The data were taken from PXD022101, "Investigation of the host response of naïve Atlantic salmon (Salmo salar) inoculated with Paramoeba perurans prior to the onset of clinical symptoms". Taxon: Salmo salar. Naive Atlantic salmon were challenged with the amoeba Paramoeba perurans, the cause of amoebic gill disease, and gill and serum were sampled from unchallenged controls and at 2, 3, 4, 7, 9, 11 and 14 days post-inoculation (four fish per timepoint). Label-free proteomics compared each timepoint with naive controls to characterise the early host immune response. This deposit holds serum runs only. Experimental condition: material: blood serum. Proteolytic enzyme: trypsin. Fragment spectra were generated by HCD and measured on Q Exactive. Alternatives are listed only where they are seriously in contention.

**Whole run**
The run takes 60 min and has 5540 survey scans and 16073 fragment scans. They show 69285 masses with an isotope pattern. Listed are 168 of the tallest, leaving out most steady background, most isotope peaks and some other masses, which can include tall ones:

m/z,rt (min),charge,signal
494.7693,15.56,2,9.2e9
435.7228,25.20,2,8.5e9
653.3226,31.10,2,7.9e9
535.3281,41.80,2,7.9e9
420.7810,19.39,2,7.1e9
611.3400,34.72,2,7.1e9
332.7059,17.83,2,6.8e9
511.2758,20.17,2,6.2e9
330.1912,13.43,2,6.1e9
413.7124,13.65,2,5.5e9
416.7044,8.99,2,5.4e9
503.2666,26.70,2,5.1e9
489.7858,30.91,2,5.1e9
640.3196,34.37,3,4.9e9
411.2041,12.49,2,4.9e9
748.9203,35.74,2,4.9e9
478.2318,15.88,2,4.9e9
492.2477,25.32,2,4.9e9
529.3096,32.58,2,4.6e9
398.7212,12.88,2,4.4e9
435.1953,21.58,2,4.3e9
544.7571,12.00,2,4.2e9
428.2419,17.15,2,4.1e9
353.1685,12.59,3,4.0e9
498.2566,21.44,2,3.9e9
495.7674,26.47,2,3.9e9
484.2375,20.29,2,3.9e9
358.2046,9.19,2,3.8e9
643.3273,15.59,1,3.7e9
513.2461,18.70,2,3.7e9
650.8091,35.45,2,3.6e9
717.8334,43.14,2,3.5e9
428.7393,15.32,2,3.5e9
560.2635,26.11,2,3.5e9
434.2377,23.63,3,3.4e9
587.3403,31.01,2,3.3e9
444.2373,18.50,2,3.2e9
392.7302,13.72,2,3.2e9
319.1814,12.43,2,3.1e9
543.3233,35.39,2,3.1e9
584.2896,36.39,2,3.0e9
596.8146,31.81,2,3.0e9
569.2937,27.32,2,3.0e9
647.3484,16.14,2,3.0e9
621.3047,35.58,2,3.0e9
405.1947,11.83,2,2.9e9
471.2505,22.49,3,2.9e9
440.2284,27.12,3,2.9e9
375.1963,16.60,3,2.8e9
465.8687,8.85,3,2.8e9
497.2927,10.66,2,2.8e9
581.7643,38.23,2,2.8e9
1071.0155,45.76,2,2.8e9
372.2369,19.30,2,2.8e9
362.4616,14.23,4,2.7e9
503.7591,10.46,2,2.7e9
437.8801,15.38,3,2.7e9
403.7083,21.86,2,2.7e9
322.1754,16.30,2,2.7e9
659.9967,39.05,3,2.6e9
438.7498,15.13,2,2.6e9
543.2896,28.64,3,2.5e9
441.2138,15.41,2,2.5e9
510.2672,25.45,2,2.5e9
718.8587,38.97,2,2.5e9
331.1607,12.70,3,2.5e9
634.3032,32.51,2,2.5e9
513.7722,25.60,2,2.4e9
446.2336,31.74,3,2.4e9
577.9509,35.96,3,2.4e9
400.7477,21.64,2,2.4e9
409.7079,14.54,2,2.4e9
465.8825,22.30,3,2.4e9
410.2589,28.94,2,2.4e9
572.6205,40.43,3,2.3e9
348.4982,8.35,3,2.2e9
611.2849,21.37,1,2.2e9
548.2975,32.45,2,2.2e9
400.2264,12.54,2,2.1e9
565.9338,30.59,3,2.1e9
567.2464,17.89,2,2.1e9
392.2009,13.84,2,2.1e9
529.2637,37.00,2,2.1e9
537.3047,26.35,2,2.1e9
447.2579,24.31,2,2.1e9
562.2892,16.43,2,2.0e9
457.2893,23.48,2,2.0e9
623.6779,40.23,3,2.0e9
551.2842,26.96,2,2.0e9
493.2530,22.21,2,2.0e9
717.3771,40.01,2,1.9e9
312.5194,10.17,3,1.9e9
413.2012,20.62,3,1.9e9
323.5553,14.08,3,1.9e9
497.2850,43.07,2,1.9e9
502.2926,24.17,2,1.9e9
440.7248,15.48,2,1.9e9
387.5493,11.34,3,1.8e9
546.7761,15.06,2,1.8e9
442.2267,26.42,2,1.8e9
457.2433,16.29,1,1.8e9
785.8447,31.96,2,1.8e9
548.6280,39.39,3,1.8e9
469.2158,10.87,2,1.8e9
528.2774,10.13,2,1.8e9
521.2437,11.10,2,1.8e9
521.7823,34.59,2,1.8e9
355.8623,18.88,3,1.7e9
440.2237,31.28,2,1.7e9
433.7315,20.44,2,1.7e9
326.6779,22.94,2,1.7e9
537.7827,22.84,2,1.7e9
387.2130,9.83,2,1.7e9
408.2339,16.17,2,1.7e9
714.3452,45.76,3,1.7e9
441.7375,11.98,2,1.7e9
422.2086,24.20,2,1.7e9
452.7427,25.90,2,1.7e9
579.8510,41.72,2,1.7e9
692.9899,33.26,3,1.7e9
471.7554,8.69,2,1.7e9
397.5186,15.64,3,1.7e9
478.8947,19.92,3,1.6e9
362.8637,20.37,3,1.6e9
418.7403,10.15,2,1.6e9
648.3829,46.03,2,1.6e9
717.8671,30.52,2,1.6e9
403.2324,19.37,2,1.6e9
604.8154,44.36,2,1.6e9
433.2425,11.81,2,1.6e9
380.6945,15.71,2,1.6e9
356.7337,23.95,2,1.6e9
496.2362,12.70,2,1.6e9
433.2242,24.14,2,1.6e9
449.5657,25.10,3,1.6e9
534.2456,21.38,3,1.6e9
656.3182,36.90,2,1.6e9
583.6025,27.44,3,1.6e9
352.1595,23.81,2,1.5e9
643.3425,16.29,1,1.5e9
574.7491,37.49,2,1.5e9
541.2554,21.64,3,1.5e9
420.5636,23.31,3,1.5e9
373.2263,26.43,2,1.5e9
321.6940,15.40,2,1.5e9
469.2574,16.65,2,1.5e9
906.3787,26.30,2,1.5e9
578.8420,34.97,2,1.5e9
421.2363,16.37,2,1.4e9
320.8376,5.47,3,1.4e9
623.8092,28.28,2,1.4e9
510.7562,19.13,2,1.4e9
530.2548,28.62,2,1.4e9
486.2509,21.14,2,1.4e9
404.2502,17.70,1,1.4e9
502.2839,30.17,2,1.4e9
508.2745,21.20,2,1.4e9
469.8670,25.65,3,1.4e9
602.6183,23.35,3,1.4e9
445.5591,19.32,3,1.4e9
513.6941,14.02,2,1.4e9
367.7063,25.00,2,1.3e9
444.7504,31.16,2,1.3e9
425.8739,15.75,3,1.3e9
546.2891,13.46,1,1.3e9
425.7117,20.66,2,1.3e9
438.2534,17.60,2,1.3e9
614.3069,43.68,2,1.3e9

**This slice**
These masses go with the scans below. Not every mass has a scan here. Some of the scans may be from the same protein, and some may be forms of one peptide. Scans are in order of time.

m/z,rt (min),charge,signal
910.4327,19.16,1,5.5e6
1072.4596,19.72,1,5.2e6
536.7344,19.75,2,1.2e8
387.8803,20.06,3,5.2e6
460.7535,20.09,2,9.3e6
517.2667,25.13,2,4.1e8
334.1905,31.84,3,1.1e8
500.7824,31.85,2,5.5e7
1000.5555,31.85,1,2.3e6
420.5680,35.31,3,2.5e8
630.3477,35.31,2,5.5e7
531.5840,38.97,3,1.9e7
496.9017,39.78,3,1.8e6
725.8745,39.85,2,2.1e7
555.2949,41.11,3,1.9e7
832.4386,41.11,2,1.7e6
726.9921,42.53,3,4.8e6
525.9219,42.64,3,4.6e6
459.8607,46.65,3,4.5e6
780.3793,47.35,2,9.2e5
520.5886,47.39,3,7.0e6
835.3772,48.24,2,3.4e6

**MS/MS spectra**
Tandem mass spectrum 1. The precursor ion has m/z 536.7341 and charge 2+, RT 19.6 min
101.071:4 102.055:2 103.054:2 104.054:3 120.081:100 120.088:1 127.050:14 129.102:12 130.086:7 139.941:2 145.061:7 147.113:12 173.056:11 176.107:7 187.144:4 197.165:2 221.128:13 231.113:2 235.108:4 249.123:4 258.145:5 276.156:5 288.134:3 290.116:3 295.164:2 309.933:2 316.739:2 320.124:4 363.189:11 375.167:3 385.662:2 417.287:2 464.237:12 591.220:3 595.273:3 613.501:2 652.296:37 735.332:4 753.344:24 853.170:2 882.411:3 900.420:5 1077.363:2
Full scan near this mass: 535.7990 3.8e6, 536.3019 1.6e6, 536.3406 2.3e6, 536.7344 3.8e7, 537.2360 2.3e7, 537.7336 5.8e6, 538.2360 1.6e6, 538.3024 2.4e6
Annotated peaks:
| m/z | ion |
|---|---|
| 147.113 | y1 |
| 276.156 | y2 |
| 363.189 | y3 |
| 464.237 | y4 |
| 595.273 | y5 |
| 652.296 | y6 |
| 753.344 | y7 |
| 900.420 | y8 |
| 173.056 | b2 |
| 320.124 | b3 |
| 129.102 | y1-H2O |
| 130.086 | y1-NH3 |
| 258.145 | y2-H2O |
| 735.332 | y7-H2O |
| 882.411 | y8-H2O |
| 591.220 | b6-H2O |
| 145.061 | a2 |
| 221.128 | internal-FT-CO |
| 231.113 | internal-FT-H2O |
| 249.123 | internal-FT |
| 290.116 | internal-TGM |
| 102.055 | Imm-E |
| 104.054 | Imm-M |
| 120.081 | Imm-F |
Peptide matches:
1. GDFTGMTSEK	99%
Protein: Heparin cofactor 2 (LOC106603687, A0A1S3RLE8)

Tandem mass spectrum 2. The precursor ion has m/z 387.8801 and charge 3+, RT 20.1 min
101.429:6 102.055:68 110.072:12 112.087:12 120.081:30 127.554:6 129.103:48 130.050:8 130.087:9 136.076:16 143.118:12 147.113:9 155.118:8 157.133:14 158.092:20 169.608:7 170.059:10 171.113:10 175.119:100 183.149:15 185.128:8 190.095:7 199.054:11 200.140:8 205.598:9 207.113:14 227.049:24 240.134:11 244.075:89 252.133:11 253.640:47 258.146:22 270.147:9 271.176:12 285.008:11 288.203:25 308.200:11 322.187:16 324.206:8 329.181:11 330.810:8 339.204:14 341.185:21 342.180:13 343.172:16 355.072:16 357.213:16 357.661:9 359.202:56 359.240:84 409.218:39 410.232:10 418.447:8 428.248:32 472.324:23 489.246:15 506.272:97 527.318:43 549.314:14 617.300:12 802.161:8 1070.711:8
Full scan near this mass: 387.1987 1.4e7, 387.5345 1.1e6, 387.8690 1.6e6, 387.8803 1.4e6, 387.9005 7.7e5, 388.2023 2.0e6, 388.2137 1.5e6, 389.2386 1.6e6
Annotated peaks:
| m/z | ion |
|---|---|
| 175.119 | y1 |
| 322.187 | y2 |
| 409.218 | y3 |
| 506.272 | y4 |
| 253.640 | y4++ |
| 258.146 | b2 |
| 357.213 | b3 |
| 428.248 | b4 |
| 527.318 | b5 |
| 158.092 | y1-NH3 |
| 489.246 | y4-NH3 |
| 617.300 | y5-H2O |
| 240.134 | b2-H2O |
| 339.204 | b3-H2O |
| 410.232 | b4-H2O |
| 102.055 | Imm-E |
| 112.087 | Imm-R-NH3 |
| 120.081 | Imm-F |
Peptide matches:
1. KEVAVEPSFR	99%
Protein: a variant or close relative of Heparin cofactor 2 (LOC106603687, A0A1S3RLE8)

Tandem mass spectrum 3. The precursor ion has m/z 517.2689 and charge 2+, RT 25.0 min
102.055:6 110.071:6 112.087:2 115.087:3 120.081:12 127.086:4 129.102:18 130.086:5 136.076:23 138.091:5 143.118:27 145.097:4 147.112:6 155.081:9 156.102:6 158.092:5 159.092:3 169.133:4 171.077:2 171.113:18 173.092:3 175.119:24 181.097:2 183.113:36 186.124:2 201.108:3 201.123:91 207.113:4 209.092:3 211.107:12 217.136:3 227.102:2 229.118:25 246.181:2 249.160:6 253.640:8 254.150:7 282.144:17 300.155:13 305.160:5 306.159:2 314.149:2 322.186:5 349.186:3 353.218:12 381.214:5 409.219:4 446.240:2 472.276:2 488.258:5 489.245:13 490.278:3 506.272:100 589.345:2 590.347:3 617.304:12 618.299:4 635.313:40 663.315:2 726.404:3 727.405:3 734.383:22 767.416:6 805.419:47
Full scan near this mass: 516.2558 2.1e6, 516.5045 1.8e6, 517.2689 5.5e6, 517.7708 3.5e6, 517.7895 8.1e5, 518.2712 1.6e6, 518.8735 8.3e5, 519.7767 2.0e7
Relative to scan 2, this peptide measures about 128.10 Da lighter. Shared peaks include that scan's y1, y2, y3, y4 and y4++. Moved by the same mass: that scan's b3 to 229.118 (b2 here), b4 to 300.155 (b3 here).
Annotated peaks:
| m/z | ion |
|---|---|
| 175.119 | y1 |
| 322.186 | y2 |
| 409.219 | y3 |
| 506.272 | y4 |
| 253.640 | y4++ |
| 635.313 | y5 |
| 734.383 | y6 |
| 805.419 | y7 |
| 229.118 | b2 |
| 300.155 | b3 |
| 158.092 | y1-NH3 |
| 305.160 | y2-NH3 |
| 488.258 | y4-H2O |
| 489.245 | y4-NH3 |
| 617.304 | y5-H2O |
| 211.107 | b2-H2O |
| 282.144 | b3-H2O |
| 381.214 | b4-H2O |
| 102.055 | a1 |
| 201.123 | a2 |
| 143.118 | internal-VA-CO |
| 171.113 | internal-VA |
| 209.092 | internal-EP-H2O |
| 227.102 | internal-EP |
| 112.087 | Imm-R-NH3 |
| 120.081 | Imm-F |
Peptide matches:
1. EVAVEPSFR	99%
Protein: a variant or close relative of Heparin cofactor 2 (LOC106603687, A0A1S3RLE8)

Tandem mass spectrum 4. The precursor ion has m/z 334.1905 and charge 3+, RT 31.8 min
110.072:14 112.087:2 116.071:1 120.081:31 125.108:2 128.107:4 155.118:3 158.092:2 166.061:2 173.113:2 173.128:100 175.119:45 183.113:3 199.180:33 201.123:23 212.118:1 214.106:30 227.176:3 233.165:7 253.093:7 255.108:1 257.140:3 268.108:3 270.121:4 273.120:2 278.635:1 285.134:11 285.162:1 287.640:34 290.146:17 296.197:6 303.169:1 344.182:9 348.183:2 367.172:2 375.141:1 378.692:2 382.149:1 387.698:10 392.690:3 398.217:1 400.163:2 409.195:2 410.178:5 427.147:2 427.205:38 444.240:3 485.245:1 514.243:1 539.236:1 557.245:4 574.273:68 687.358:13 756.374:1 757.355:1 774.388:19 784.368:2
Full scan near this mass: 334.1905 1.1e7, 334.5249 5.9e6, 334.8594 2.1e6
Annotated peaks:
| m/z | ion |
|---|---|
| 175.119 | y1 |
| 290.146 | y2 |
| 427.205 | y3 |
| 214.106 | y3++ |
| 574.273 | y4 |
| 287.640 | y4++ |
| 687.358 | y5 |
| 344.182 | y5++ |
| 774.388 | y6 |
| 387.698 | y6++ |
| 444.240 | y7++ |
| 227.176 | b2 |
| 158.092 | y1-NH3 |
| 273.120 | y2-NH3 |
| 409.195 | y3-H2O |
| 410.178 | y3-NH3 |
| 557.245 | y4-NH3 |
| 278.635 | y4-H2O++ |
| 756.374 | y6-H2O |
| 378.692 | y6-H2O++ |
| 296.197 | b3-H2O |
| 199.180 | a2 |
| 173.128 | internal-LS-CO |
| 183.113 | internal-LS-H2O |
| 201.123 | internal-LS |
| 253.093 | internal-HD |
| 257.140 | internal-FH-CO |
| 285.134 | internal-FH |
| 398.217 | internal-LFH |
| 400.163 | internal-FHD |
| 110.072 | Imm-H |
| 112.087 | Imm-R-NH3 |
| 120.081 | Imm-F |
Peptide matches:
1. LLSLFHDR	99%
Protein: Heparin cofactor 2 (LOC106603687, A0A1S3RLE8)

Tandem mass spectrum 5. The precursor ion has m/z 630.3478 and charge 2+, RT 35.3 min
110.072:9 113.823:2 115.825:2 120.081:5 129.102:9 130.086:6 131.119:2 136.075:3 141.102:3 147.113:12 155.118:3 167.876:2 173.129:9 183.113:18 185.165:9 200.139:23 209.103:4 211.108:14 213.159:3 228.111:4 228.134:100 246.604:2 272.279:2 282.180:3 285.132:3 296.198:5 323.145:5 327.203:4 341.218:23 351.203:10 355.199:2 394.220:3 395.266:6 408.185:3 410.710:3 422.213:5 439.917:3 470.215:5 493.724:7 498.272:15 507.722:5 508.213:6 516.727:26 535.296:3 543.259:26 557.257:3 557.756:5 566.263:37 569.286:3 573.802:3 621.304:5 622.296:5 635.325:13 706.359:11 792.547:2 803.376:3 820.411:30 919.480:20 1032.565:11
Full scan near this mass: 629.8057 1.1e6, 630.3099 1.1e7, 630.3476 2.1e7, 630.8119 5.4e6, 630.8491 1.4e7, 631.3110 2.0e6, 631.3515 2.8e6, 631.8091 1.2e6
Annotated peaks:
| m/z | ion |
|---|---|
| 147.113 | y1 |
| 351.203 | y3 |
| 498.272 | y4 |
| 635.325 | y5 |
| 820.411 | y7 |
| 410.710 | y7++ |
| 919.480 | y8 |
| 1032.565 | y9 |
| 573.802 | y10++ |
| 228.134 | b2 |
| 341.218 | b3 |
| 129.102 | y1-H2O |
| 130.086 | y1-NH3 |
| 211.108 | b2-NH3 |
| 200.139 | a2 |
| 185.165 | internal-LV-CO |
| 209.103 | internal-AH |
| 213.159 | internal-LV |
| 323.145 | internal-NAH |
| 327.203 | internal-NLV |
| 422.213 | internal-VNAH |
| 470.215 | internal-NAHF |
| 110.072 | Imm-H |
| 120.081 | Imm-F |
Peptide matches:
1. INLVNAHFGFK	99%
Protein: a variant or close relative of Heparin cofactor 2 (LOC106603687, A0A1S3RLE8)

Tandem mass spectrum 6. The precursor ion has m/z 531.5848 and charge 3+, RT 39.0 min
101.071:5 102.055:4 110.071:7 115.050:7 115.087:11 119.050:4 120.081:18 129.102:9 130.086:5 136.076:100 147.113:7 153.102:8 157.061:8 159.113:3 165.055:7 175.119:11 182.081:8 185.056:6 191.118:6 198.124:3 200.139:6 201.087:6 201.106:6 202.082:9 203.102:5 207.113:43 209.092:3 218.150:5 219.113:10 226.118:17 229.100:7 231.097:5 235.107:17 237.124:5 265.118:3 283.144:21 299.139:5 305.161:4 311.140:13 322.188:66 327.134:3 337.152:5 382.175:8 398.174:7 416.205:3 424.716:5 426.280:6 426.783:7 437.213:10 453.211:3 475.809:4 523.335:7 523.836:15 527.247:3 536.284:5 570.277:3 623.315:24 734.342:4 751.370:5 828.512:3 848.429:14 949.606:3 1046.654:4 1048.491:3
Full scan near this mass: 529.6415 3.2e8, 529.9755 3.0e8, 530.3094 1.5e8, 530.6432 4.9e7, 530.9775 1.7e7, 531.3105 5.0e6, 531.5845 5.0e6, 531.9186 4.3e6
Annotated peaks:
| m/z | ion |
|---|---|
| 175.119 | y1 |
| 322.188 | y2 |
| 437.213 | y3 |
| 219.113 | y3++ |
| 536.284 | y4 |
| 623.315 | y5 |
| 751.370 | y6 |
| 848.429 | y7 |
| 424.716 | y7++ |
| 1048.491 | y9 |
| 235.107 | b2 |
| 398.174 | b3 |
| 305.161 | y2-NH3 |
| 734.342 | y6-NH3 |
| 416.205 | y7-NH3++ |
| 207.113 | a2 |
| 198.124 | internal-PQ-CO |
| 201.087 | internal-AE |
| 226.118 | internal-PQ |
| 283.144 | internal-YF-CO |
| 299.139 | internal-YY-CO |
| 311.140 | internal-YF |
| 327.134 | internal-YY |
| 382.175 | internal-YFA |
| 527.247 | internal-PQSVD |
| 101.071 | Imm-Q |
| 102.055 | Imm-E |
| 120.081 | Imm-F |
| 136.076 | Imm-Y |
Peptide matches:
1. AYYFAEPQSVDFR	99%
Protein: Heparin cofactor 2 (LOC106603687, A0A1S3RLE8)

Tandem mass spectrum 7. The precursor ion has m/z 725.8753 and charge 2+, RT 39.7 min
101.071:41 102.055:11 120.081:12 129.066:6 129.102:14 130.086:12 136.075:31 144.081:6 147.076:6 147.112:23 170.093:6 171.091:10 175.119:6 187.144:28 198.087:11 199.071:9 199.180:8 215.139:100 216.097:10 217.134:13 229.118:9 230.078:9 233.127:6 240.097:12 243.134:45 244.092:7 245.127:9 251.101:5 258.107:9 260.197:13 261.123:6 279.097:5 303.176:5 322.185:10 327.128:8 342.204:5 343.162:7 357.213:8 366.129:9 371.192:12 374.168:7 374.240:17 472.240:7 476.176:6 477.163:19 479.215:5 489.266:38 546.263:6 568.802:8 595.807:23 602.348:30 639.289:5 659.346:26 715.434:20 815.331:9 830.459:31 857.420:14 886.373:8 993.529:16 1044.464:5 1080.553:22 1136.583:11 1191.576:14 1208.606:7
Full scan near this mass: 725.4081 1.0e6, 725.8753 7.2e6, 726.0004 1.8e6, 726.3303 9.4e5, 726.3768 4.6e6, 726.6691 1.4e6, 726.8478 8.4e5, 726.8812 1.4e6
Annotated peaks:
| m/z | ion |
|---|---|
| 147.112 | y1 |
| 260.197 | y2 |
| 374.240 | y3 |
| 489.266 | y4 |
| 602.348 | y5 |
| 715.434 | y6 |
| 830.459 | y7 |
| 993.529 | y8 |
| 1080.553 | y9 |
| 1208.606 | y10 |
| 243.134 | b2 |
| 371.192 | b3 |
| 129.102 | y1-H2O |
| 130.086 | y1-NH3 |
| 357.213 | y3-NH3 |
| 472.240 | y4-NH3 |
| 595.807 | y10-H2O++ |
| 215.139 | a2 |
| 198.087 | internal-QS-H2O |
| 216.097 | internal-QS |
| 229.118 | internal-DL |
| 230.078 | internal-DN |
| 240.097 | internal-EQ-H2O |
| 251.101 | internal-SY |
| 258.107 | internal-EQ |
| 279.097 | internal-YD |
| 342.204 | internal-DLI |
| 343.162 | internal-IDN |
| 366.129 | internal-SYD |
| 479.215 | internal-SYDL |
| 101.071 | Imm-Q |
| 102.055 | Imm-E |
| 136.075 | Imm-Y |
Peptide matches:
1. LEQSYDLIDNLK	99%
Protein: Heparin cofactor 2 (LOC106603687, A0A1S3RLE8)

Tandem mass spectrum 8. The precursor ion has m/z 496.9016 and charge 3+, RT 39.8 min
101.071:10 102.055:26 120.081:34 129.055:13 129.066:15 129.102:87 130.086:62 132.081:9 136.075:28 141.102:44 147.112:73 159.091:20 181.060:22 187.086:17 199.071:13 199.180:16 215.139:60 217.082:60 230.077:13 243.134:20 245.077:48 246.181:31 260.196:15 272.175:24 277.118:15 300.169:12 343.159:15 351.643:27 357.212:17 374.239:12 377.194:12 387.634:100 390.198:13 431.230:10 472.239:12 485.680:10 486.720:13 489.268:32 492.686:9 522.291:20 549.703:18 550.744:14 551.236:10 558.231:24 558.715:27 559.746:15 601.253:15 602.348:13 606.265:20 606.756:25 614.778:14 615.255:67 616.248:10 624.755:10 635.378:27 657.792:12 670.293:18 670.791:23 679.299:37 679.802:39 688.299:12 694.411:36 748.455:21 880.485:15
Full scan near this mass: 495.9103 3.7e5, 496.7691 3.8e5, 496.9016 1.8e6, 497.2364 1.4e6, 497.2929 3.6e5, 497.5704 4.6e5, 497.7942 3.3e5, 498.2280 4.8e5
Against scan 7, this peptide measures about 37.95 Da heavier. Shared peaks include that scan's b2, y1, y2, y3, y4 and y5.
Annotated peaks:
| m/z | ion |
|---|---|
| 147.112 | y1 |
| 260.196 | y2 |
| 374.239 | y3 |
| 489.268 | y4 |
| 602.348 | y5 |
| 559.746 | y9++ |
| 688.299 | y11++ |
| 243.134 | b2 |
| 129.102 | y1-H2O |
| 130.086 | y1-NH3 |
| 357.212 | y3-NH3 |
| 472.239 | y4-NH3 |
| 550.744 | y9-H2O++ |
| 551.236 | y9-NH3++ |
| 614.778 | y10-H2O++ |
| 679.299 | y11-H2O++ |
| 679.802 | y11-NH3++ |
| 215.139 | a2 |
| 343.159 | internal-IDN |
| 101.071 | Imm-Q |
| 102.055 | Imm-E |
| 136.075 | Imm-Y |
Peptide matches:
1. LEQSYDLIDNLK with a calcium ion in place of two protons (+37.947 Da) (unlocalised)	90%
Protein: Heparin cofactor 2 (LOC106603687, A0A1S3RLE8)

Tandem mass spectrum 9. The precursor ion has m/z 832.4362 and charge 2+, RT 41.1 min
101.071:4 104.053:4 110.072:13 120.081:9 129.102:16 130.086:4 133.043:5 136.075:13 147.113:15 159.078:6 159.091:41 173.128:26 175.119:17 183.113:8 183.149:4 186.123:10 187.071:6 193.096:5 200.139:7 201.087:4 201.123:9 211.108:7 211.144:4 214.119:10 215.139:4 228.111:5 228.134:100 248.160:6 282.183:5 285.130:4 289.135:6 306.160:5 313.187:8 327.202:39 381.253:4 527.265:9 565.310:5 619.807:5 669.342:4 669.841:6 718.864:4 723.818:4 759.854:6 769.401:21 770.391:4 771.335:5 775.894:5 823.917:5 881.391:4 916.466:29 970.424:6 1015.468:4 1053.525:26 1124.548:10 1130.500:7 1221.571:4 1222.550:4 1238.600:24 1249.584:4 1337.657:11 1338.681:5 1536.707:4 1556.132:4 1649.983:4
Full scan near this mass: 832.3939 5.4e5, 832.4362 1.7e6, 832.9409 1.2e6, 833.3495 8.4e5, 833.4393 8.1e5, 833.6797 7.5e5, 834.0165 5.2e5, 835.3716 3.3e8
Annotated peaks:
| m/z | ion |
|---|---|
| 175.119 | y1 |
| 565.310 | y4 |
| 769.401 | y6 |
| 916.466 | y7 |
| 1053.525 | y8 |
| 527.265 | y8++ |
| 1124.548 | y9 |
| 1238.600 | y10 |
| 619.807 | y10++ |
| 1337.657 | y11 |
| 669.342 | y11++ |
| 718.864 | y12++ |
| 775.894 | y13++ |
| 228.134 | b2 |
| 327.202 | b3 |
| 1221.571 | y10-NH3 |
| 211.108 | b2-NH3 |
| 200.139 | a2 |
| 823.917 | precursor-NH3++ |
| 186.123 | internal-NV-CO |
| 214.119 | internal-NV |
| 313.187 | internal-NVV |
| 110.072 | Imm-H |
| 120.081 | Imm-F |
| 136.075 | Imm-Y |
| 669.841 | y11++ 13C |
Peptide matches:
1. INVVNAHFGFNLYR	99%
Protein: Heparin cofactor 2 (LOC106603687, A0A1S3RLE8)

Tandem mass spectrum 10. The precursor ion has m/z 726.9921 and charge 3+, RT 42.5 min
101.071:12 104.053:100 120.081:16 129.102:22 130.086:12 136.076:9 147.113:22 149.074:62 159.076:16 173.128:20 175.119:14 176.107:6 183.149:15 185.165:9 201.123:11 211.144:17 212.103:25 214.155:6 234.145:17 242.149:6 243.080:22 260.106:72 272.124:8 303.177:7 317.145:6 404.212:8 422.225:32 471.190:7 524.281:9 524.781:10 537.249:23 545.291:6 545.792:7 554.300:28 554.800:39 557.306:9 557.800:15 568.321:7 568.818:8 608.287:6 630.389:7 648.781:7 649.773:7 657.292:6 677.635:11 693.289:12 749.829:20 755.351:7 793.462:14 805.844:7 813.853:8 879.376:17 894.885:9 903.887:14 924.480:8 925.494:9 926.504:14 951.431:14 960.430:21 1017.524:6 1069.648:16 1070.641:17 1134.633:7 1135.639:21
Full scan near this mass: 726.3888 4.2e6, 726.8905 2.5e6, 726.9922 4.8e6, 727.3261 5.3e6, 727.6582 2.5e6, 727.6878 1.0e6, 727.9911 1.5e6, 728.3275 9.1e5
Annotated peaks: nothing assigned
Peptide matches: unassigned

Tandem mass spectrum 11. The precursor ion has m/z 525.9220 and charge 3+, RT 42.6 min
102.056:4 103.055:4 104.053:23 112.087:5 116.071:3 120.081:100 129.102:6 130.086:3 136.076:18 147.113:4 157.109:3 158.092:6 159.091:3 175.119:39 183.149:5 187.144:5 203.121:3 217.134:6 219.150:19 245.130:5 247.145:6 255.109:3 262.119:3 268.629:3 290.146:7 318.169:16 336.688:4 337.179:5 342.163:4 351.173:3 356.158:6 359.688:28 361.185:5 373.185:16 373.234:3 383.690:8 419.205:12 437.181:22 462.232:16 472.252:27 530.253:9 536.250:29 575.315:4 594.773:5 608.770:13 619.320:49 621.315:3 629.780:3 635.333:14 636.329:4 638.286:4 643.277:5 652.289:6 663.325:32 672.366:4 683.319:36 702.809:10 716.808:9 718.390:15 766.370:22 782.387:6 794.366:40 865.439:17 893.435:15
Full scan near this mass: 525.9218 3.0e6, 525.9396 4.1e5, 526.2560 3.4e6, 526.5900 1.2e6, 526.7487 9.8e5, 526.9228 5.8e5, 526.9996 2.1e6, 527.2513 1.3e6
Annotated peaks:
| m/z | ion |
|---|---|
| 175.119 | y1 |
| 290.146 | y2 |
| 437.181 | y3 |
| 536.250 | y4 |
| 268.629 | y4++ |
| 683.319 | y5 |
| 342.163 | y5++ |
| 782.387 | y6 |
| 419.205 | b3 |
| 663.325 | b5 |
| 794.366 | b6 |
| 893.435 | b7 |
| 157.109 | y1-H2O |
| 158.092 | y1-NH3 |
| 373.185 | y3-CH4SO |
| 472.252 | y4-CH4SO |
| 619.320 | y5-CH4SO |
| 718.390 | y6-CH4SO |
| 635.333 | a5 |
| 766.370 | a6 |
| 865.439 | a7 |
| 217.134 | internal-PF-CO |
| 219.150 | internal-VF-CO |
| 245.130 | internal-PF |
| 247.145 | internal-VF |
| 104.053 | Imm-M |
| 112.087 | Imm-R-NH3 |
| 120.081 | Imm-F |
Peptide matches:
1. FDRPFMVFVM[Oxidation]DR	99%
Protein: Thyroxine-binding globulin (LOC106585699, A0A1S3PJY5)

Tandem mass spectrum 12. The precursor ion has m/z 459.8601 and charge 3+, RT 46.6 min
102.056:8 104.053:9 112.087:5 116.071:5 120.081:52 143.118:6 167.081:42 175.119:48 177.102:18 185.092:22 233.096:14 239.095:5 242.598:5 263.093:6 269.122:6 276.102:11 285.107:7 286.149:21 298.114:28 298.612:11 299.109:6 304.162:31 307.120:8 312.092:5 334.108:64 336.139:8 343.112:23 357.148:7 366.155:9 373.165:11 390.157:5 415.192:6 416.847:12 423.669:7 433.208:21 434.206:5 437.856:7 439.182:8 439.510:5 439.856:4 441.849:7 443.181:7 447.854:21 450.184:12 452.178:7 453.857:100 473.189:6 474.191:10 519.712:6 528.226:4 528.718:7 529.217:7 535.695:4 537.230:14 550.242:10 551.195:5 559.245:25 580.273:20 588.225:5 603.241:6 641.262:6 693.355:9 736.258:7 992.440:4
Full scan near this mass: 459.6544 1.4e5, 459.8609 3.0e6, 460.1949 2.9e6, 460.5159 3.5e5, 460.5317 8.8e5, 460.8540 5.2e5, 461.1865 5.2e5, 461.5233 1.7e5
Annotated peaks:
| m/z | ion |
|---|---|
| 175.119 | y1 |
| 304.162 | y2 |
| 433.208 | y3 |
| 580.273 | y4 |
| 693.355 | y5 |
| 423.669 | y6++ |
| 474.191 | y7++ |
| 559.245 | y9++ |
| 373.165 | y9+++ |
| 416.847 | y10+++ |
| 286.149 | y2-H2O |
| 415.192 | y3-H2O |
| 550.242 | y9-H2O++ |
| 102.056 | a1 |
| 233.096 | a2 |
| 453.857 | precursor-H2O+++ |
| 104.053 | Imm-M |
| 112.087 | Imm-R-NH3 |
| 120.081 | Imm-F |
Peptide matches:
1. EMGLTDLFEER and a calcium ion in place of two protons (+37.947 Da), position not fixed by the fragments	90%
Protein: Heparin cofactor 2 (LOC106603687, A0A1S3RLE8)

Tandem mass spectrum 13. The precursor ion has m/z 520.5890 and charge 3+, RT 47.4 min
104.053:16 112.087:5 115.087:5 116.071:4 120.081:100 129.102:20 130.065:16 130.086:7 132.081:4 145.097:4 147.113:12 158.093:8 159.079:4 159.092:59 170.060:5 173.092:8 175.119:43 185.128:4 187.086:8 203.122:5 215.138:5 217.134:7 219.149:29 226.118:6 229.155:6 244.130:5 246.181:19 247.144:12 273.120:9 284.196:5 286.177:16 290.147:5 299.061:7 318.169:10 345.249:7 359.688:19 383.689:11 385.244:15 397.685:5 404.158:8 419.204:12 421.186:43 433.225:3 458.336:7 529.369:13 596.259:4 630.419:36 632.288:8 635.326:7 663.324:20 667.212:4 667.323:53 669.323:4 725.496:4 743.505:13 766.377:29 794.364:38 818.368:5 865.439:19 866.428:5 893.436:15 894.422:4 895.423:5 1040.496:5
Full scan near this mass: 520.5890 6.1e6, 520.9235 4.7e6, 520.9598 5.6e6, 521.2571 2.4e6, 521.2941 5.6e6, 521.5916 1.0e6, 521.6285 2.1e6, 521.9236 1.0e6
Relative to scan 11, the neutral mass is about 16.00 Da lighter. Shared peaks include that scan's b3, b5, b6, b7, y1 and y2. Shifted by that mass: that scan's y3 to 421.186, y5 to 667.323.
Annotated peaks:
| m/z | ion |
|---|---|
| 175.119 | y1 |
| 290.147 | y2 |
| 421.186 | y3 |
| 667.323 | y5 |
| 433.225 | y10+++ |
| 419.204 | b3 |
| 663.324 | b5 |
| 794.364 | b6 |
| 397.685 | b6++ |
| 893.436 | b7 |
| 1040.496 | b8 |
| 158.093 | y1-NH3 |
| 273.120 | y2-NH3 |
| 404.158 | y3-NH3 |
| 635.326 | a5 |
| 865.439 | a7 |
| 219.149 | internal-VF-CO |
| 247.144 | internal-VF |
| 104.053 | Imm-M |
| 112.087 | Imm-R-NH3 |
| 120.081 | Imm-F |
Peptide matches:
1. FDRPFMVFVMDR	99%
Protein: Thyroxine-binding globulin (LOC106585699, A0A1S3PJY5)
Further peaks fit a co-eluting peptide: DKEASTWLTALVVK (3+), giving y1 147.113, b2 244.130, y2 246.181, y3 345.249, y4 458.336, y5 529.369, y6 630.419, b6 632.288, y7 743.505, b7 818.368

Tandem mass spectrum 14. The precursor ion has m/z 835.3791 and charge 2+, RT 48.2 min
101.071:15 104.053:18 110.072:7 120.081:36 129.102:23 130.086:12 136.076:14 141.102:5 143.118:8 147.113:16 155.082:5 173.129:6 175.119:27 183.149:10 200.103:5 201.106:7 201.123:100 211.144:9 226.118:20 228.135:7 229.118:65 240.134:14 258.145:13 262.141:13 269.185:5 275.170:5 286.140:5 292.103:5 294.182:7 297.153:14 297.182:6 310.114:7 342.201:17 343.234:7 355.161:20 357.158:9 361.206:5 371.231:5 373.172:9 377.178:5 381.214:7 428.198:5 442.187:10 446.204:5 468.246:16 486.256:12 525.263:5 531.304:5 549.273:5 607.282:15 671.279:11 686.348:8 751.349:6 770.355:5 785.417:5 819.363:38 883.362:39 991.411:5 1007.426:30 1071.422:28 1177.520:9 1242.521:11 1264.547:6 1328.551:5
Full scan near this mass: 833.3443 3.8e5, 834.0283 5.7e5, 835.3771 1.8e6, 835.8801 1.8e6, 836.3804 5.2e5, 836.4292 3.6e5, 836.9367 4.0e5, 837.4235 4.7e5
Annotated peaks:
| m/z | ion |
|---|---|
| 175.119 | y1 |
| 377.178 | y3 |
| 671.279 | y5 |
| 883.362 | y7 |
| 442.187 | y7++ |
| 1071.422 | y9 |
| 1328.551 | y12 |
| 229.118 | b2 |
| 342.201 | b3 |
| 486.256 | b5 |
| 607.282 | y5-CH4SO |
| 819.363 | y7-CH4SO |
| 1007.426 | y9-CH4SO |
| 468.246 | b5-H2O |
| 201.123 | a2 |
| 228.135 | internal-GIG |
| 240.134 | internal-LSG-H2O |
| 258.145 | internal-LSG |
| 371.231 | internal-ILSG |
| 104.053 | Imm-M |
| 120.081 | Imm-F |
Peptide matches:
1. DILSGIGMPDM[Oxidation]FSDR	99%
Protein: Thyroxine-binding globulin (LOC106585699, A0A1S3PJY5)

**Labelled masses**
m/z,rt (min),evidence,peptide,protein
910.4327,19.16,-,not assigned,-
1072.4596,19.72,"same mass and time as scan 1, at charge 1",GDFTGMTSEK,Heparin cofactor 2 (A0A1S3RLE8)
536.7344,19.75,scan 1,GDFTGMTSEK,Heparin cofactor 2 (A0A1S3RLE8)
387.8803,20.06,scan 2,KEVAVEPSFR,a variant or close relative of Heparin cofactor 2 (A0A1S3RLE8)
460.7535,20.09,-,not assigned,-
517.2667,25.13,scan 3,EVAVEPSFR,a variant or close relative of Heparin cofactor 2 (A0A1S3RLE8)
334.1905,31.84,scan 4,LLSLFHDR,Heparin cofactor 2 (A0A1S3RLE8)
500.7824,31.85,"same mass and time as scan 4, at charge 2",LLSLFHDR,Heparin cofactor 2 (A0A1S3RLE8)
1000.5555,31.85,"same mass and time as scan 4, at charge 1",LLSLFHDR,Heparin cofactor 2 (A0A1S3RLE8)
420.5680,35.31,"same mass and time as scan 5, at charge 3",INLVNAHFGFK,a variant or close relative of Heparin cofactor 2 (A0A1S3RLE8)
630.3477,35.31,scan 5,INLVNAHFGFK,a variant or close relative of Heparin cofactor 2 (A0A1S3RLE8)
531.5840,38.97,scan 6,AYYFAEPQSVDFR,Heparin cofactor 2 (A0A1S3RLE8)
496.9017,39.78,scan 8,"LEQSYDLIDNLK, carrying a calcium ion in place of two protons (+37.947 Da) at an undetermined site",Heparin cofactor 2 (A0A1S3RLE8)
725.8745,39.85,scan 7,LEQSYDLIDNLK,Heparin cofactor 2 (A0A1S3RLE8)
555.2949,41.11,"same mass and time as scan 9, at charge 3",INVVNAHFGFNLYR,Heparin cofactor 2 (A0A1S3RLE8)
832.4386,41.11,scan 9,INVVNAHFGFNLYR,Heparin cofactor 2 (A0A1S3RLE8)
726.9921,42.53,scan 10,not assigned,-
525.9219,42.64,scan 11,FDRPFMVFVM[Oxidation]DR,Thyroxine-binding globulin (A0A1S3PJY5)
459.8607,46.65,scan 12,EMGLTDLFEER + a calcium ion in place of two protons (+37.947 Da) (site open),Heparin cofactor 2 (A0A1S3RLE8)
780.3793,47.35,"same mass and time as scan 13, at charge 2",FDRPFMVFVMDR,Thyroxine-binding globulin (A0A1S3PJY5)
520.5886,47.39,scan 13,FDRPFMVFVMDR,Thyroxine-binding globulin (A0A1S3PJY5)
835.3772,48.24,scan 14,DILSGIGMPDM[Oxidation]FSDR,Thyroxine-binding globulin (A0A1S3PJY5)

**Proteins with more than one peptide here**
- Scans 1, 2, 3, 4, 5, 6, 7, 8, 9 and 12: 9 peptides of Heparin cofactor 2 (LOC106603687, A0A1S3RLE8) or of its close relatives.
- Scans 11, 13 and 14: 2 peptides of Thyroxine-binding globulin (LOC106585699, A0A1S3PJY5). These scans cover residues 404-418 and 471-482 of its 499 residues.